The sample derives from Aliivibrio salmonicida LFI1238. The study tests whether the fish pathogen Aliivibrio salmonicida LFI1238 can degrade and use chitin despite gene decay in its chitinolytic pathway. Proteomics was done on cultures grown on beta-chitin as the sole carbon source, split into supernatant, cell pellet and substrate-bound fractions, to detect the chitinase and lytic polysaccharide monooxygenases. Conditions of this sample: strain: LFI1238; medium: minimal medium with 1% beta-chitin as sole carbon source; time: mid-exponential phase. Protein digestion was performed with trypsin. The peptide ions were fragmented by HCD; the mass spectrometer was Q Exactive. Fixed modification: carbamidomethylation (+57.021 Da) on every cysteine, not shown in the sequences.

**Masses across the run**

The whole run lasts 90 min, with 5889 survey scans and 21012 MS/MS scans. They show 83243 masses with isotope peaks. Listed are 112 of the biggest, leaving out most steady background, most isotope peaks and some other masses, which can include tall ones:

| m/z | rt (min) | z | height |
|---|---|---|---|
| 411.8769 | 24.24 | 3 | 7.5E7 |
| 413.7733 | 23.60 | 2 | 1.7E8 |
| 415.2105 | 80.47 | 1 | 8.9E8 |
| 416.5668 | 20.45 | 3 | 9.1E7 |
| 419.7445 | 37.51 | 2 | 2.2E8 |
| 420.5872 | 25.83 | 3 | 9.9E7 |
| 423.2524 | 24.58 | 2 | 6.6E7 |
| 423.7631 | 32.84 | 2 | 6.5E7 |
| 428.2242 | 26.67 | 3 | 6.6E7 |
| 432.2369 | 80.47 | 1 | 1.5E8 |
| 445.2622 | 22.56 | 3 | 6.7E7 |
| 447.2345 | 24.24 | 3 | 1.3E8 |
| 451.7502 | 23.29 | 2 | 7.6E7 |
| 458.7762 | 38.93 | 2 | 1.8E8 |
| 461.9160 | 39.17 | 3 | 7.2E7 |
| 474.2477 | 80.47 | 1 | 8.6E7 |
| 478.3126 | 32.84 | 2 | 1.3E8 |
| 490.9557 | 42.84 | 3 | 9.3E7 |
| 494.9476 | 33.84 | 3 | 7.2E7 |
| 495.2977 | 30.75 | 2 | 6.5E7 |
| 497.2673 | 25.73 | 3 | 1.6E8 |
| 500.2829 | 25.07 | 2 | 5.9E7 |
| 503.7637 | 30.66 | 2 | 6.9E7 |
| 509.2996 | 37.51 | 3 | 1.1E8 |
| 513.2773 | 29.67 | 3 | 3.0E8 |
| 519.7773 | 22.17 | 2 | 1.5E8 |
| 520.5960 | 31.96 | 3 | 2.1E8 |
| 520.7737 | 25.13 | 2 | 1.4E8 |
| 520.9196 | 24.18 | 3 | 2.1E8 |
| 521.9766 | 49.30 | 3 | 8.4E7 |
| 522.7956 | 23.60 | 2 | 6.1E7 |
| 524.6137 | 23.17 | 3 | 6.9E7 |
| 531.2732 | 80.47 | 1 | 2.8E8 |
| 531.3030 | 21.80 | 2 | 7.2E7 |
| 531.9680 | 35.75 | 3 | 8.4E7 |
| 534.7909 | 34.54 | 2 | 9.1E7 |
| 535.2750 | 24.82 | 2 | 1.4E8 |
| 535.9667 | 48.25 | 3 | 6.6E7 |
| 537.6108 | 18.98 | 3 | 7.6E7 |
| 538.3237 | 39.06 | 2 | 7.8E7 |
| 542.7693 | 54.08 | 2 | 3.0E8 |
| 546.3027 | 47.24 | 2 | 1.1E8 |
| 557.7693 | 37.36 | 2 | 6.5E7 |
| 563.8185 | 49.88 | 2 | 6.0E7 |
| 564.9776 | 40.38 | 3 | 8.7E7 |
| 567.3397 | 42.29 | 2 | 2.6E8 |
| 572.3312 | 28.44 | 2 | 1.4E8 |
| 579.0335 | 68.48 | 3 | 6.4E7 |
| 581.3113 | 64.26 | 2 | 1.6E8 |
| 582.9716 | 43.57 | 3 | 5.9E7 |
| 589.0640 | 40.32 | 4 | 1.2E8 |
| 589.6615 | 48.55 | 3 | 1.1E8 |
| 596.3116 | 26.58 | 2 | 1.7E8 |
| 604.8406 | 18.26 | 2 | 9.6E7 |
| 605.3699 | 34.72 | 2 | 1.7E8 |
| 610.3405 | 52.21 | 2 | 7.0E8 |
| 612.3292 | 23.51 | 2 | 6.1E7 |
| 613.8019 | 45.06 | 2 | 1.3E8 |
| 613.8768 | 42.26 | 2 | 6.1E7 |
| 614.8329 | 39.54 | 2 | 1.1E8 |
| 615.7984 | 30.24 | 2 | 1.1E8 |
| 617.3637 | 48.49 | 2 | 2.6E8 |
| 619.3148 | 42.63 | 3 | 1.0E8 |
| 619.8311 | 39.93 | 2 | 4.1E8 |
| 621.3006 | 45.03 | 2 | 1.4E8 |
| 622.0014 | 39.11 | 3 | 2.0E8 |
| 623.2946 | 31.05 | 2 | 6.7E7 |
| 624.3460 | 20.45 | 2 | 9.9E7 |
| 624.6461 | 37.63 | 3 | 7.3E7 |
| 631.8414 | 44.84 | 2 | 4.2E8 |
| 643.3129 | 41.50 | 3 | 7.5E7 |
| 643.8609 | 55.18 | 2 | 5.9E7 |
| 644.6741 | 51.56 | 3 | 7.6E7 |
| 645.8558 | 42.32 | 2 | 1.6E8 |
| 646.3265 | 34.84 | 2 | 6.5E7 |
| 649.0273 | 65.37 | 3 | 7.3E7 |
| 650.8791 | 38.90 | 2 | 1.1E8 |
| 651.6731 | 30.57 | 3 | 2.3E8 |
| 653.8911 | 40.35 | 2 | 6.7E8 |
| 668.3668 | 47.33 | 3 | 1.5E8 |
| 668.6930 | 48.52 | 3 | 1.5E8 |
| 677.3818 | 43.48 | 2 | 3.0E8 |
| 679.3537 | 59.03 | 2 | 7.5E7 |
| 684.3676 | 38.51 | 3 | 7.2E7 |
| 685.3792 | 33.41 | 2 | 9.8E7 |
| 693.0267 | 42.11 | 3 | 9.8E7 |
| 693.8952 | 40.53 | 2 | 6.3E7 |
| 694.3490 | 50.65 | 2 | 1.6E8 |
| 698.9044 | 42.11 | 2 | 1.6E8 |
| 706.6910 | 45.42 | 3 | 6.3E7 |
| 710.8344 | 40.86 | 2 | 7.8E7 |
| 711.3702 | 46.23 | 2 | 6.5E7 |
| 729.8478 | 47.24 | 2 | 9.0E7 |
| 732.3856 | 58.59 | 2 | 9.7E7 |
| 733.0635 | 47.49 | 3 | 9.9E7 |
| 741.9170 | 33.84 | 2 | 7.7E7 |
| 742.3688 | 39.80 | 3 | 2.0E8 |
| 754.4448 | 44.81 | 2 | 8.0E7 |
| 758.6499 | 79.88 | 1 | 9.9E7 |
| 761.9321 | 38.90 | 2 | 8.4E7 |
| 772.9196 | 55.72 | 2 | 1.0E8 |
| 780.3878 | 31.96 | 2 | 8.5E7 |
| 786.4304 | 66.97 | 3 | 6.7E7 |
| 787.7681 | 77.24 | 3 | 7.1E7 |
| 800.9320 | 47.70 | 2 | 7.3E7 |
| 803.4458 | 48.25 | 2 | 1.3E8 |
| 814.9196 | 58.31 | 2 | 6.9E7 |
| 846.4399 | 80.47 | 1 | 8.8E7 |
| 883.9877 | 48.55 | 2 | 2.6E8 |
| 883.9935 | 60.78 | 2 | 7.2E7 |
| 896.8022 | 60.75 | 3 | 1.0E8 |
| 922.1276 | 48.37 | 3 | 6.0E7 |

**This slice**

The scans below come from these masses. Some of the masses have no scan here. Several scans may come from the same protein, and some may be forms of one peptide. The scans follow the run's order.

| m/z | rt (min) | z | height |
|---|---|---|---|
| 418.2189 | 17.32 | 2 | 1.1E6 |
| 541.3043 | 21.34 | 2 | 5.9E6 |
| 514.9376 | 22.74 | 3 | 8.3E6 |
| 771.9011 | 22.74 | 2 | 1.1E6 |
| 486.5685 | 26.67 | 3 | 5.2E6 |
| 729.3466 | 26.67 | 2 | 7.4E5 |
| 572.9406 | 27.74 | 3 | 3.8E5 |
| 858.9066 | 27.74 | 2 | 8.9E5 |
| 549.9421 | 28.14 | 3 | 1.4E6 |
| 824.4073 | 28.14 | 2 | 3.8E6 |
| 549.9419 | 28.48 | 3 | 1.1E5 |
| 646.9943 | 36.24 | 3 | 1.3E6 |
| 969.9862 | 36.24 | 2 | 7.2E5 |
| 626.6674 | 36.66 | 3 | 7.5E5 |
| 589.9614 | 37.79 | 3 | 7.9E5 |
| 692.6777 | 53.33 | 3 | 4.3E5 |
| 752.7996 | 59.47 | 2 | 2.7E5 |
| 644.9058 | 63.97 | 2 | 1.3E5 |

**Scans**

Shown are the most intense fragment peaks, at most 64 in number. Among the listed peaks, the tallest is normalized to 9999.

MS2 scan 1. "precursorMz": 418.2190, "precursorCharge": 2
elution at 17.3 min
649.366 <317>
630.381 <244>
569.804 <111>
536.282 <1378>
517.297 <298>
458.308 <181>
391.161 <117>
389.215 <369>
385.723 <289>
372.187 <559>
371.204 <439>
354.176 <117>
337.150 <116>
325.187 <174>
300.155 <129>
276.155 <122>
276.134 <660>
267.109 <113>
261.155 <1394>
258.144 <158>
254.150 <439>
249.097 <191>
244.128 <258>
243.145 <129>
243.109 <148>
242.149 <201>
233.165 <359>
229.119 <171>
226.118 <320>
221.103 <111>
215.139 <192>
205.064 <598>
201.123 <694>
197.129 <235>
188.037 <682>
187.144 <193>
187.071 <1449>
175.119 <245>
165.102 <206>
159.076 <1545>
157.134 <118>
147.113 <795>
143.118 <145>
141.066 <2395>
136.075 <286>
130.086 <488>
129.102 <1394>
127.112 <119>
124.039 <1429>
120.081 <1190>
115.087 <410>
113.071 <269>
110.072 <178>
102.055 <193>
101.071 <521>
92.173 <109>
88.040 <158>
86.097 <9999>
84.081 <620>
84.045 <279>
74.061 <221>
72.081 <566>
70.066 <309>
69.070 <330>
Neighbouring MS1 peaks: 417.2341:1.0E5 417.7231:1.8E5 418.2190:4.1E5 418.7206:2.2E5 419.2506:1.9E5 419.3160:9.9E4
Matched peaks:
147.113,y1
261.155,y2
389.215,y3
536.282,y4
649.366,y5
325.187,y5^2
187.071,b2
300.155,b3
129.102,y1-H2O
130.086,y1-NH3
243.145,y2-H2O
244.128,y2-NH3
371.204,y3-H2O
372.187,y3-NH3
159.076,a2
201.123,int. DI-CO
229.119,int. DI
243.109,int. QN
276.134,int. FQ
84.045,Imm-Q-NH3
84.081,Imm-K-NH3
86.097,Imm-L/I
88.040,Imm-D
101.071,Imm-Q
120.081,Imm-F
Assignment: ADIFQNK
Confidence: 99%
Not ruled out: none close
Source protein: Exported protein (VSAL_I1554, B6ELS1)

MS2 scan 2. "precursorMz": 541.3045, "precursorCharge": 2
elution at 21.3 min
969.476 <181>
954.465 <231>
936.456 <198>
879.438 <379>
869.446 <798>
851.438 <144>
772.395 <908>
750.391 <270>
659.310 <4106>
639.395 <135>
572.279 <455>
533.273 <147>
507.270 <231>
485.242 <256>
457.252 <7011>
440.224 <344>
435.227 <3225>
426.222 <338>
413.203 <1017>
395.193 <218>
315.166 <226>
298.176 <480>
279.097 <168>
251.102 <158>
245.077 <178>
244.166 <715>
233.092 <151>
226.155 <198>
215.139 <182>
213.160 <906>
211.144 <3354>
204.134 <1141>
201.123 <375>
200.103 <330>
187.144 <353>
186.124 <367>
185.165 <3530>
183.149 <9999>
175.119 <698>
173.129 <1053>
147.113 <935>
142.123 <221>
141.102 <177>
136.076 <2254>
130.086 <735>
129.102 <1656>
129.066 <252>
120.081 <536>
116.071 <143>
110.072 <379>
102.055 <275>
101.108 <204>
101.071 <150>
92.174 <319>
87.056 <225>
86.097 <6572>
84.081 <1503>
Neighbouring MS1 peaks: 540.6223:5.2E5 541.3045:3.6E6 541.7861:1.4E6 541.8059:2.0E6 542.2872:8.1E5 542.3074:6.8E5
Matched peaks:
175.119,y1
457.252,y4
572.279,y5
659.310,y6
772.395,y7
869.446,y8
435.227,y8^2
213.160,b2
440.224,y4-NH3
851.438,y8-H2O
426.222,y8-H2O^2
185.165,a2
173.129,int. IS-CO
183.149,int. PI-CO
201.123,int. IS
211.144,int. PI
298.176,int. PIS
413.203,int. PISD
86.097,Imm-L/I
87.056,Imm-N
Assignment: LVPISDPANR
Confidence: 99%
Not ruled out: none close
Source protein: Exported protein (VSAL_I1554, B6ELS1)

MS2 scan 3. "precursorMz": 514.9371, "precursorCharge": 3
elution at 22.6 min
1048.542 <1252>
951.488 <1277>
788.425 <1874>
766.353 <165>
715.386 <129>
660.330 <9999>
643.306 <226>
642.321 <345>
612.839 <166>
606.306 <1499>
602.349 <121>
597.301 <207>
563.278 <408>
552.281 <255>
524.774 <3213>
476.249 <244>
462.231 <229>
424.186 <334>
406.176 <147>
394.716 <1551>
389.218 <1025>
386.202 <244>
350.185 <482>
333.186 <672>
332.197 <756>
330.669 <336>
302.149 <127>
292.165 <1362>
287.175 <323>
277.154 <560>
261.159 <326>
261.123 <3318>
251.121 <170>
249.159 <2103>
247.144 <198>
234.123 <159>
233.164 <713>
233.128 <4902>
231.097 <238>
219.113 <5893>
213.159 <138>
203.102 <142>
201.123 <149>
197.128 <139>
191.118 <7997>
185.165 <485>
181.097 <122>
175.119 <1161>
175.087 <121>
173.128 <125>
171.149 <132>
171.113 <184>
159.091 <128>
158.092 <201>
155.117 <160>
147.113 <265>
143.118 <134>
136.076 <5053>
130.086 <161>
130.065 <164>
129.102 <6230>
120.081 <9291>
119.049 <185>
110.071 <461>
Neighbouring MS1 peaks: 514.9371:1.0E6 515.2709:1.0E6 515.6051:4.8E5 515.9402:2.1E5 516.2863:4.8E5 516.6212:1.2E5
Matched peaks:
175.119,y1
333.186,y3
462.231,y4
563.278,y5
660.330,y6
330.669,y6^2
788.425,y7
394.716,y7^2
951.488,y8
476.249,y8^2
1048.542,y9
524.774,y9^2
606.306,y10^2
219.113,b2
332.197,b3
158.092,y1-NH3
642.321,y6-H2O
643.306,y6-NH3
386.202,y7-NH3^2
597.301,b10-NH3^2
191.118,a2
203.102,int. TE-CO
231.097,int. TE
233.128,int. YP-CO
233.164,int. FI-CO
249.159,int. IY-CO
261.123,int. YP
261.159,int. FI
277.154,int. IY
292.165,int. YK
389.218,int. PYK
424.186,int. YPY
552.281,int. YPYK
120.081,Imm-F
136.076,Imm-Y
Assignment: AFIYPYKPTESAR
Confidence: 99%
Not ruled out: none close
Source protein: Exported protein (VSAL_I1554, B6ELS1)

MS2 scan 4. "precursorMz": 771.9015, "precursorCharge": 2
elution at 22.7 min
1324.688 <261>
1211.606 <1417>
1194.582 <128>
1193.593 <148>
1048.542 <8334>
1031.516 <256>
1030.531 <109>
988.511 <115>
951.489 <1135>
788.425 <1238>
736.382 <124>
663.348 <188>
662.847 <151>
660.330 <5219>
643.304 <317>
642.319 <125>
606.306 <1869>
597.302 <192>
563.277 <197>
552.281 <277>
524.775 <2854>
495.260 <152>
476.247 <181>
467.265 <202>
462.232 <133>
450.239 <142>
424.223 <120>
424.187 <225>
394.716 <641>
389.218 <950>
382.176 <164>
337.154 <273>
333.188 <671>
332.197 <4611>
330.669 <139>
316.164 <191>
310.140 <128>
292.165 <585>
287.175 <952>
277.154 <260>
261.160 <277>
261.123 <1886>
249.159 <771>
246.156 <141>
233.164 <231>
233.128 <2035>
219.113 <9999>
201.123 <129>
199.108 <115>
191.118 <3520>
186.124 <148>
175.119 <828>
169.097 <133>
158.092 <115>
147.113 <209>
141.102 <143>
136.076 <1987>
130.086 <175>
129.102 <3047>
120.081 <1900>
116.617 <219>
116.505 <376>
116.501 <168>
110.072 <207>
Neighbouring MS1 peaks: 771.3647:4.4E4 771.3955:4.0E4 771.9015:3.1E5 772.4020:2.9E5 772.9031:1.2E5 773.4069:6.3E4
The same neutral mass as scan 3, in a different charge state and at about the same time. The peaks in common include scan 3's y6^2, y7, y7^2, y8, y8^2, y9, y9^2 and y10^2.
Matched peaks:
175.119,y1
246.156,y2
333.188,y3
462.232,y4
563.277,y5
660.330,y6
330.669,y6^2
788.425,y7
394.716,y7^2
951.489,y8
476.247,y8^2
1048.542,y9
524.775,y9^2
1211.606,y10
606.306,y10^2
1324.688,y11
662.847,y11^2
736.382,y12^2
219.113,b2
332.197,b3
495.260,b4
158.092,y1-NH3
316.164,y3-NH3
642.319,y6-H2O
643.304,y6-NH3
1030.531,y9-H2O
1031.516,y9-NH3
1194.582,y10-NH3
1193.593,b10-NH3
597.302,b10-NH3^2
191.118,a2
467.265,a4
199.108,int. PT
233.128,int. YP-CO
233.164,int. FI-CO
249.159,int. IY-CO
261.123,int. YP
261.160,int. FI
277.154,int. IY
292.165,int. YK
389.218,int. PYK
424.187,int. YPY
424.223,int. FIY
552.281,int. YPYK
120.081,Imm-F
136.076,Imm-Y
663.348,y11^2 iso1
Assignment: AFIYPYKPTESAR
Confidence: 99%
Not ruled out: none close
Source protein: Exported protein (VSAL_I1554, B6ELS1)

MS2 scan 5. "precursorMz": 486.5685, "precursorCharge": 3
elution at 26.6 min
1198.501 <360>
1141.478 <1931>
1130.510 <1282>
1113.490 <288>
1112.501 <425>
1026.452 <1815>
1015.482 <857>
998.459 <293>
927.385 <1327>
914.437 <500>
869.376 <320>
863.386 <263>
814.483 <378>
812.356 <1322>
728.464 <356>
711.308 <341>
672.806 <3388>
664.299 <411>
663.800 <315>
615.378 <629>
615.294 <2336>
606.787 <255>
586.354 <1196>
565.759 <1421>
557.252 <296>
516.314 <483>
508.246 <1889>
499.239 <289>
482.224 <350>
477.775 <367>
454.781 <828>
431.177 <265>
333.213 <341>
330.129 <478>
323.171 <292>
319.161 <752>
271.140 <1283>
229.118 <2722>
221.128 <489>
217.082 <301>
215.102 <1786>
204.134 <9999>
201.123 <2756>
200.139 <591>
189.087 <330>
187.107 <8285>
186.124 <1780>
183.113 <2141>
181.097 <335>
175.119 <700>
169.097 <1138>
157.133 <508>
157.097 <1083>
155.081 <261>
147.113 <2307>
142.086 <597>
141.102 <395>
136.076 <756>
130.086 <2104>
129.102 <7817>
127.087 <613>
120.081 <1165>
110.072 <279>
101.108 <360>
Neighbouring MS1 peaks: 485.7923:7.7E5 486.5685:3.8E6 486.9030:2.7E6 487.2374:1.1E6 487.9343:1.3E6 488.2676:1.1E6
Matched peaks:
147.113,y1
204.134,y2
319.161,y3
482.224,y4
914.437,y7
1015.482,y8
508.246,y8^2
1130.510,y9
565.759,y9^2
615.294,y10^2
672.806,y11^2
229.118,b2
129.102,y1-H2O
130.086,y1-NH3
186.124,y2-H2O
187.107,y2-NH3
998.459,y8-NH3
499.239,y8-H2O^2
1112.501,y9-H2O
1113.490,y9-NH3
663.800,y11-H2O^2
664.299,y11-NH3^2
201.123,a2
189.087,int. DT-CO
215.102,int. DV
217.082,int. DT
330.129,int. DVD
431.177,int. DVDT
101.108,Imm-K
120.081,Imm-F
136.076,Imm-Y
Assignment: IDVDTFREYDGK
Confidence: 99%
Not ruled out: none close
Source protein: Exported protein (VSAL_I1554, B6ELS1)

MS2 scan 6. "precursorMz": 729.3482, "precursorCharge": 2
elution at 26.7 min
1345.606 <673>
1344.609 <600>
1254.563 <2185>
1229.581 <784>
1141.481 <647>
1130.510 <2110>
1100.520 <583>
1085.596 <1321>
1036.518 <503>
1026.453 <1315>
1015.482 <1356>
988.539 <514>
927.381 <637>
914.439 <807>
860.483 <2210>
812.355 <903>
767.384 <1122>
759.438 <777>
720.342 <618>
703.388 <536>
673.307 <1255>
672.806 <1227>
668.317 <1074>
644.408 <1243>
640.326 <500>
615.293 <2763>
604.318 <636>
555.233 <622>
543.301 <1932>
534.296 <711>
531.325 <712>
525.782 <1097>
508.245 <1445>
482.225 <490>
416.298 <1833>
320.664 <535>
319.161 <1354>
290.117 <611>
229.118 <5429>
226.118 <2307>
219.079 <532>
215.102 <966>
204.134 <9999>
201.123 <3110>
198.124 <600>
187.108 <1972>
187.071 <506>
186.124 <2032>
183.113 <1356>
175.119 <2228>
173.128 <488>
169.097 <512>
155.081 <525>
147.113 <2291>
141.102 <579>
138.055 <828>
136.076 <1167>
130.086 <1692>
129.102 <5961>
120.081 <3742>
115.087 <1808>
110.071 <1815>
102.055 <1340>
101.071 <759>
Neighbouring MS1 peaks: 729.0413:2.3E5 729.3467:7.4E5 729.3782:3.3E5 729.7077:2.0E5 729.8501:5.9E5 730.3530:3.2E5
The same neutral mass as scan 5, at another charge and at about the same time. Recurring here: that scan's y3, y4, y7, y8, y8^2, y9, y10^2 and y11^2.
Matched peaks:
147.113,y1
204.134,y2
319.161,y3
482.225,y4
914.439,y7
1015.482,y8
508.245,y8^2
1130.510,y9
1229.581,y10
615.293,y10^2
1344.609,y11
672.806,y11^2
229.118,b2
1254.563,b10
129.102,y1-H2O
130.086,y1-NH3
186.124,y2-H2O
187.108,y2-NH3
201.123,a2
720.342,precursor-H2O^2
215.102,int. DV
102.055,Imm-E
120.081,Imm-F
136.076,Imm-Y
673.307,y11^2 iso1
1345.606,y11 iso1
Assignment: IDVDTFREYDGK
Confidence: 99%
Not ruled out: none close
Source protein: Exported protein (VSAL_I1554, B6ELS1)
Apparently also in the isolation window: AM[Oxidation]AAHGIVFGEPQTDIDKIR/3 at m/z 729.04, with y1 175.119, b2 219.079, b3 290.117, y3 416.298, y4 531.325, b6 555.233, y5 644.408, b7 668.317, y6 759.438, b8 767.384, y7 860.483, y8 988.539, y9 1085.596, b11 1100.520

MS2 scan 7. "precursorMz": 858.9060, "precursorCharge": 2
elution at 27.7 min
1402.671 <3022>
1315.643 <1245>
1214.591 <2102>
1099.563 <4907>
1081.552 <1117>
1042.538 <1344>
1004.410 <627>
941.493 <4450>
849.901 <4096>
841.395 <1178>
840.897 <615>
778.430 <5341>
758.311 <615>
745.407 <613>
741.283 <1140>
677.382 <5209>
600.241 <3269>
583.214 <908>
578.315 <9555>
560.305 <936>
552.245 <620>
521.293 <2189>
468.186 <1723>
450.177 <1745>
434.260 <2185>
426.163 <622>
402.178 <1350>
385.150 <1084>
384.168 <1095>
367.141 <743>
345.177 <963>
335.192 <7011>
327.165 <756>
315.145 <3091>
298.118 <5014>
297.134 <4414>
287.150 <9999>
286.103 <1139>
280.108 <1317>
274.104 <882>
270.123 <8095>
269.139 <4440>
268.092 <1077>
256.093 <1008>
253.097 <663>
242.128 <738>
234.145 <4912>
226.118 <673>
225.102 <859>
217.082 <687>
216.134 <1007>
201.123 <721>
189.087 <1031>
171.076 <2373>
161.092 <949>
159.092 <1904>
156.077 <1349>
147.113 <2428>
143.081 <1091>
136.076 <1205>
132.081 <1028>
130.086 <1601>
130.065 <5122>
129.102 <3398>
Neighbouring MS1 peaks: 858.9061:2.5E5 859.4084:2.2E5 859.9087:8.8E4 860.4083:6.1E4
Matched peaks:
147.113,y1
234.145,y2
335.192,y3
434.260,y4
521.293,y5
578.315,y6
677.382,y7
778.430,y8
941.493,y9
1042.538,y10
1099.563,y11
1214.591,y12
1315.643,y13
1402.671,y14
315.145,b2
402.178,b3
129.102,y1-H2O
130.086,y1-NH3
216.134,y2-H2O
560.305,y6-H2O
1081.552,y11-H2O
297.134,b2-H2O
298.118,b2-NH3
384.168,b3-H2O
385.150,b3-NH3
600.241,b5-H2O
758.311,b7-H2O
287.150,a2
849.901,precursor-H2O^2
161.092,int. ST-CO
171.076,int. ST-H2O
189.087,int. ST
201.123,int. TV
217.082,int. TD
256.093,int. TDG-H2O
274.104,int. TDG
345.177,int. TVGS
136.076,Imm-Y
159.092,Imm-W
Assignment: QWSTDGTYTVGSVTSK
Confidence: 99%
Not ruled out: none close
Source protein: Exported protein (VSAL_I1554, B6ELS1)

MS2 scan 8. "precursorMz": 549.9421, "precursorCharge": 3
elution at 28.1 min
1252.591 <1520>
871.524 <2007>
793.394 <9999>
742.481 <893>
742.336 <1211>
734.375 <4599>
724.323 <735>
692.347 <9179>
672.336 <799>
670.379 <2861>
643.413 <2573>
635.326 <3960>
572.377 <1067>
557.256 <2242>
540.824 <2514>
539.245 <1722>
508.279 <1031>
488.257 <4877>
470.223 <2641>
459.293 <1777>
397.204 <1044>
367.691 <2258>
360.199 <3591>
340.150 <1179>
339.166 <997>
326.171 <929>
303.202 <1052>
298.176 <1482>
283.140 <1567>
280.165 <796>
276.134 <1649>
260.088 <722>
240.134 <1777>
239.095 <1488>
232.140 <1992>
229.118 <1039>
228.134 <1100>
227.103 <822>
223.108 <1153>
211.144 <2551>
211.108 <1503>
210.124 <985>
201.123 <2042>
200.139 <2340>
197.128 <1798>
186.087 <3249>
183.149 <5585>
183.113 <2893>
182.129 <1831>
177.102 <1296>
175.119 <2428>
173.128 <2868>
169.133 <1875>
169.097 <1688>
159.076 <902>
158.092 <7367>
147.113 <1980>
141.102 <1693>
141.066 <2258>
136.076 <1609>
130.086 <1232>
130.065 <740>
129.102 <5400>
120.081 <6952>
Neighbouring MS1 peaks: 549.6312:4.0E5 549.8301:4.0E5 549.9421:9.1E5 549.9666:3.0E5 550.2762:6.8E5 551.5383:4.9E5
Matched peaks:
175.119,y1
232.140,y2
360.199,y3
488.257,y4
635.326,y5
692.347,y6
793.394,y7
397.204,y7^2
1252.591,y12
186.087,b2
283.140,b3
742.336,b8
724.323,b8-H2O
158.092,a2
260.088,int. SGD
280.165,int. PIS-H2O
298.176,int. PIS
470.223,int. PISGD
557.256,int. PISGDS
120.081,Imm-F
Assignment: NAPISGDSITGFQQGR
Confidence: 99%
Not ruled out: none close
Source protein: Exported protein (VSAL_I1554, B6ELS1)

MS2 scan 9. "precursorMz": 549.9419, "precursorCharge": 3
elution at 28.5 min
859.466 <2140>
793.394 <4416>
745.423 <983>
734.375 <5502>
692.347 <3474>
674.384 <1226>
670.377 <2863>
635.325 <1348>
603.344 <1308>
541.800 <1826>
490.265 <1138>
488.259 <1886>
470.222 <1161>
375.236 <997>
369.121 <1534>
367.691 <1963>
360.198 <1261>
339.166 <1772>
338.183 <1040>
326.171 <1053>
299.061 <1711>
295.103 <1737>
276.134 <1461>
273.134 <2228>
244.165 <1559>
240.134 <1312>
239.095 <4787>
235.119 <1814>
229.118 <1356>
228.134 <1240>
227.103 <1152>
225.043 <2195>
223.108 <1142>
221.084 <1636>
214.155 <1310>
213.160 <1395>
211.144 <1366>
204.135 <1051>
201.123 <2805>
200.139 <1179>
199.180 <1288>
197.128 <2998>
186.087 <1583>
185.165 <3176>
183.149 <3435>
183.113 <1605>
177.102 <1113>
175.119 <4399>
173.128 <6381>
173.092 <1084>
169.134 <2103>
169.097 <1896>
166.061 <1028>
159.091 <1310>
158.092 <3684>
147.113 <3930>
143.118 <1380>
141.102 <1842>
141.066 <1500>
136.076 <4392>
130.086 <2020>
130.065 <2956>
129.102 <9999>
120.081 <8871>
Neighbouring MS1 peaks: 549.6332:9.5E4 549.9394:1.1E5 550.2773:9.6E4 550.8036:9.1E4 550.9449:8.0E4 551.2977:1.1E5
The same precursor as scan 8 and at about the same time. The peaks in common include scan 8's b2, y1, y3, y4, y5, y6 and y7.
Matched peaks:
175.119,y1
360.198,y3
488.259,y4
635.325,y5
692.347,y6
793.394,y7
186.087,b2
158.092,a2
470.222,int. PISGD
120.081,Imm-F
Assignment: NAPISGDSITGFQQGR
Confidence: 90%
Not ruled out: none close
Source protein: Exported protein (VSAL_I1554, B6ELS1)

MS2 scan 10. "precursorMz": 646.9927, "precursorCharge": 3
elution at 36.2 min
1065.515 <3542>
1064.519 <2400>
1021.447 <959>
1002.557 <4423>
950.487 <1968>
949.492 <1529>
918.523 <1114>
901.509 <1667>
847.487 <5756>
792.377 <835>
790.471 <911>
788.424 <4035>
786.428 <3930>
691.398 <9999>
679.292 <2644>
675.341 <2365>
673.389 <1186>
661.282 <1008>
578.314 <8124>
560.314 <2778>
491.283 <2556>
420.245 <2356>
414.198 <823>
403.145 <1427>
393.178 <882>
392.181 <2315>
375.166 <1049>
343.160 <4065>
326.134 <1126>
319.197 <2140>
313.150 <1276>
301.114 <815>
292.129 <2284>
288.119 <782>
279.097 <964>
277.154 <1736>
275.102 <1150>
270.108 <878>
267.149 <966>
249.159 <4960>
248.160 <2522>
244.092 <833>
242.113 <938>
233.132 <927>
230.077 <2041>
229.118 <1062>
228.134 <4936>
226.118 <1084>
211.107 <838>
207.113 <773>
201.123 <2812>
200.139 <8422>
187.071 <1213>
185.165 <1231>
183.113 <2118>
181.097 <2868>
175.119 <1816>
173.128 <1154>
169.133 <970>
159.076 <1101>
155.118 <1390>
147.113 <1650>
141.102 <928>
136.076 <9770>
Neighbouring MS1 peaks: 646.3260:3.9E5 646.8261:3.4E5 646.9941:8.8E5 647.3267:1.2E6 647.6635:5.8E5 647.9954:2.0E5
Matched peaks:
147.113,y1
248.160,y2
319.197,y3
420.245,y4
491.283,y5
578.314,y6
691.398,y7
790.471,y8
847.487,y9
918.523,y10
277.154,b2
392.181,b3
679.292,b6
792.377,b7
1021.447,b9
673.389,y7-H2O
661.282,b6-H2O
249.159,a2
159.076,int. SA
173.128,int. IS-CO
183.113,int. IS-H2O
187.071,int. DA
200.139,int. IN-CO
201.123,int. IS
228.134,int. IN
229.118,int. DI
230.077,int. ND
244.092,int. DAG
270.108,int. DAT-H2O
279.097,int. YD
288.119,int. DAT
301.114,int. NDA
343.160,int. DIN
403.145,int. DATD
414.198,int. INDA
136.076,Imm-Y
Assignment: IYDATDINDAGVISATATK
Confidence: 99%
Not ruled out: none close
Source protein: Exported protein (VSAL_I1554, B6ELS1)
Apparently also in the isolation window: YQTLLDSIQGR/2 at m/z 647.35, with y1 175.119, b2 292.129, b3 393.178, y5 560.314, y6 675.341, y7 788.424, y8 901.509, y9 1002.557

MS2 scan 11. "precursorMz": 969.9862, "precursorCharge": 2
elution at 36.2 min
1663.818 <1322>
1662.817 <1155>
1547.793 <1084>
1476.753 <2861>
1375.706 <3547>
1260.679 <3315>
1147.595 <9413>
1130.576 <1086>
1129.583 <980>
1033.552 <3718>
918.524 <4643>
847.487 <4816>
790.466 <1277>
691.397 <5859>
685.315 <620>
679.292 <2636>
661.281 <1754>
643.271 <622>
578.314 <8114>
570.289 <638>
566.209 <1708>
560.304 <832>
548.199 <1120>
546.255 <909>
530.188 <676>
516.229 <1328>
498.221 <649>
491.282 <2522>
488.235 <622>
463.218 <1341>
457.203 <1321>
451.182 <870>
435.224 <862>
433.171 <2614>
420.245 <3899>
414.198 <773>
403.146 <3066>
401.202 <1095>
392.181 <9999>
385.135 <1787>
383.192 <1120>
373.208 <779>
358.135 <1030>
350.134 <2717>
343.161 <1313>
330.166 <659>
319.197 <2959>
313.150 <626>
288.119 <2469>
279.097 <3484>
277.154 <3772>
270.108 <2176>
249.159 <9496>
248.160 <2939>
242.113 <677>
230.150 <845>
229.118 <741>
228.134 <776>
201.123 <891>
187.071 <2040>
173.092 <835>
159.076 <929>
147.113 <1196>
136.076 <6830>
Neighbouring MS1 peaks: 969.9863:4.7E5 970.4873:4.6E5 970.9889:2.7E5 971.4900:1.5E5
Same neutral mass as scan 10, in a different charge state and at about the same time. Shared peaks include that scan's y3, y4, y5, y6, y7, y8, y9 and y10.
Matched peaks:
147.113,y1
248.160,y2
319.197,y3
420.245,y4
491.282,y5
578.314,y6
691.397,y7
790.466,y8
847.487,y9
918.524,y10
1033.552,y11
1147.595,y12
1260.679,y13
1375.706,y14
1476.753,y15
1547.793,y16
1662.817,y17
277.154,b2
392.181,b3
463.218,b4
679.292,b6
230.150,y2-H2O
560.304,y6-H2O
1129.583,y12-H2O
1130.576,y12-NH3
546.255,b5-H2O
661.281,b6-H2O
249.159,a2
435.224,a4
159.076,int. SA
173.092,int. AT
187.071,int. DA
201.123,int. IS
228.134,int. IN
229.118,int. DI
270.108,int. DAT-H2O
279.097,int. YD
288.119,int. DAT
330.166,int. TDI
343.161,int. DIN
350.134,int. YDA
358.135,int. NDAG
373.208,int. ISAT
401.202,int. ATDI
403.146,int. DATD
414.198,int. INDA
451.182,int. YDAT
136.076,Imm-Y
1663.818,y17 iso1
Assignment: IYDATDINDAGVISATATK
Confidence: 99%
Not ruled out: none close
Source protein: Exported protein (VSAL_I1554, B6ELS1)

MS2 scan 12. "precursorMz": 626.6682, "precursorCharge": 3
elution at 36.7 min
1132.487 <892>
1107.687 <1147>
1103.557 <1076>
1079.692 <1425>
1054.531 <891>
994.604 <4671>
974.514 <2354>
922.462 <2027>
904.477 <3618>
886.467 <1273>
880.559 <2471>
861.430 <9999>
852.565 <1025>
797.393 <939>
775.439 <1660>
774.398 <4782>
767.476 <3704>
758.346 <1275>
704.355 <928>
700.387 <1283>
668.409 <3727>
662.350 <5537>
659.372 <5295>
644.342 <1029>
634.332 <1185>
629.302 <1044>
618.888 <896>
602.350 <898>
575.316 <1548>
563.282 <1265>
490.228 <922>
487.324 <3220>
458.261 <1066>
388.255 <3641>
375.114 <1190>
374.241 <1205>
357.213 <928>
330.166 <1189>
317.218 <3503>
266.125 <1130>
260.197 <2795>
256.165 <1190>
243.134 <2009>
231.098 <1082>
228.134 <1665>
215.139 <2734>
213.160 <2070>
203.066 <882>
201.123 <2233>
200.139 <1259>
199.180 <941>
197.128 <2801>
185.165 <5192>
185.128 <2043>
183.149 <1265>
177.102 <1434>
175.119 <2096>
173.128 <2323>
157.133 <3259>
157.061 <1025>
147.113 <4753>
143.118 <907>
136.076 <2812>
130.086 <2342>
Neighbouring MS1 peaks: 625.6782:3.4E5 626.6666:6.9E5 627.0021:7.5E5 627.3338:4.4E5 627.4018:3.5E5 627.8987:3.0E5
Matched peaks:
147.113,y1
260.197,y2
458.261,b5
130.086,y1-NH3
Assignment: TATALHM[Oxidation]TQPNVSLHIK
Confidence: 20%
Not ruled out: FEARGHRLGHGVWDIK, probability 15%
Source protein: HTH-type transcriptional regulator, LysR family (VSAL_I1196, B6EJL7), if the peptide is right

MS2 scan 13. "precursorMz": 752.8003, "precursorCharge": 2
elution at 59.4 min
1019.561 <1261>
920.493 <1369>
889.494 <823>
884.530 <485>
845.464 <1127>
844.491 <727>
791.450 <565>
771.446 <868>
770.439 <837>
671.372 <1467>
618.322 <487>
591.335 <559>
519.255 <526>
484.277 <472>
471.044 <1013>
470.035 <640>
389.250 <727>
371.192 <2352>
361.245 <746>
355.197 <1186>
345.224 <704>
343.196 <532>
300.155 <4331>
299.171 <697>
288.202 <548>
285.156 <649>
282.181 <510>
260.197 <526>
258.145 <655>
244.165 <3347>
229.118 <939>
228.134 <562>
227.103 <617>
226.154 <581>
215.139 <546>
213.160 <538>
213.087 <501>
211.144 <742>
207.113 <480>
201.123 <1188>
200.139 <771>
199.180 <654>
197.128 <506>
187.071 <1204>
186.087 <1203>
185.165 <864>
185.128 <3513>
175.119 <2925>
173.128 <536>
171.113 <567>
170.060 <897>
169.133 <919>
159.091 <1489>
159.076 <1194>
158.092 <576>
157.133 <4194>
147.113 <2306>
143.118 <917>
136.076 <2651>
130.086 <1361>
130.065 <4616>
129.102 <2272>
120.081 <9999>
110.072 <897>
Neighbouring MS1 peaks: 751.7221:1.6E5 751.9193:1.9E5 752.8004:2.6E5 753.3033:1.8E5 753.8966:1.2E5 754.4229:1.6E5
Matched peaks: no ion series assigned
Assignment: unassigned
Seems to contain ions of: ALDALVETVTETLK/2 at m/z 751.92, with y1 147.113, b2 185.128, y2 260.197, b3 300.155, y3 361.245, b4 371.192, b5 484.277, y5 591.335, y7 791.450, y8 920.493, y9 1019.561

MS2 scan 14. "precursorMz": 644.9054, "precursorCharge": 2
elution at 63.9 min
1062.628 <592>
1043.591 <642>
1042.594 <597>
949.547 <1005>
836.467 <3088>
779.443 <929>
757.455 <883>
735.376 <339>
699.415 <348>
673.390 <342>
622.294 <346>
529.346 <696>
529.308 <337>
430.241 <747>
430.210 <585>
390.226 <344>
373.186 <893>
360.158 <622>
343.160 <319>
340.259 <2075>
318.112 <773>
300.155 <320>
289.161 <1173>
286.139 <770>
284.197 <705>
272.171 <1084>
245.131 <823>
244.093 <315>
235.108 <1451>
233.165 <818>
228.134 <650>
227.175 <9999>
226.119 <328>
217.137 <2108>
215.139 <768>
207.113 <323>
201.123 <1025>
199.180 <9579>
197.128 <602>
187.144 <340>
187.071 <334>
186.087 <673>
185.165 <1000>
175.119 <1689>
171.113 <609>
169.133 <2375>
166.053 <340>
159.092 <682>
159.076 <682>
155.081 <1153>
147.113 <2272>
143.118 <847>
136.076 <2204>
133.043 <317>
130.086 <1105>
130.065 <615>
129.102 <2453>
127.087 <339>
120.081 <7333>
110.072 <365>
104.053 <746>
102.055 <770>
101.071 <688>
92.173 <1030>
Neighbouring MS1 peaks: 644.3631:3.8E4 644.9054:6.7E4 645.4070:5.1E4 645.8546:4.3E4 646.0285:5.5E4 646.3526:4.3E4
Matched peaks:
147.113,y1
779.443,y6
390.226,y6^2
836.467,y7
949.547,y8
1062.628,y9
227.175,b2
340.259,b3
129.102,y1-H2O
130.086,y1-NH3
199.180,a2
127.087,int. GP-CO
143.118,int. IG-CO
155.081,int. GP
171.113,int. IG
245.131,int. PF
284.197,int. LIG
373.186,int. PFQ
430.210,int. GPFQ
101.071,Imm-Q
120.081,Imm-F
Assignment: LLLIGPFQLFK
Confidence: 99%
Not ruled out: none close
Source protein: HTH-type transcriptional regulator, LysR family (VSAL_I1196, B6EJL7)

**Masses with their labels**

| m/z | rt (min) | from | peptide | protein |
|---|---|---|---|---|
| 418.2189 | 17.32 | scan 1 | ADIFQNK | Exported protein (B6ELS1) |
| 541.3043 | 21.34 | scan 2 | LVPISDPANR | Exported protein (B6ELS1) |
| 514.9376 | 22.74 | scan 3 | AFIYPYKPTESAR | Exported protein (B6ELS1) |
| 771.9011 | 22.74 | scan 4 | AFIYPYKPTESAR | Exported protein (B6ELS1) |
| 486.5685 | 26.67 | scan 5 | IDVDTFREYDGK | Exported protein (B6ELS1) |
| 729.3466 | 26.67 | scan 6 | IDVDTFREYDGK | Exported protein (B6ELS1) |
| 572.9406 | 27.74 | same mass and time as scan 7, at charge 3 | QWSTDGTYTVGSVTSK | Exported protein (B6ELS1) |
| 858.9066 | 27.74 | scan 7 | QWSTDGTYTVGSVTSK | Exported protein (B6ELS1) |
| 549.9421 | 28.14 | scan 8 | NAPISGDSITGFQQGR | Exported protein (B6ELS1) |
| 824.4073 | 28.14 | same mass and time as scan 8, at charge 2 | NAPISGDSITGFQQGR | Exported protein (B6ELS1) |
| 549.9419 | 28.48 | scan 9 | NAPISGDSITGFQQGR | Exported protein (B6ELS1) |
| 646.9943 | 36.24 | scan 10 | IYDATDINDAGVISATATK | Exported protein (B6ELS1) |
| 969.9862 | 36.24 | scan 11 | IYDATDINDAGVISATATK | Exported protein (B6ELS1) |
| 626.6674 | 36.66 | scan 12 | TATALHM[Oxidation]TQPNVSLHIK (only a guess) | HTH-type transcriptional regulator, LysR family (B6EJL7), if the peptide is right |
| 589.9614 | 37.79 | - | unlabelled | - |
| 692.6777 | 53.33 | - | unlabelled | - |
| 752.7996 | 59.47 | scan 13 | unlabelled | - |
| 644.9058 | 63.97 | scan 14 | LLLIGPFQLFK | HTH-type transcriptional regulator, LysR family (B6EJL7) |

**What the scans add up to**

- Scans 1, 2, 3, 4, 5, 6, 7, 8, 9, 10 and 11: 7 peptides of Exported protein (VSAL_I1554, B6ELS1). These scans cover residues 184-215, 396-407, 413-432, 454-472 and 507-516 of its 554 residues.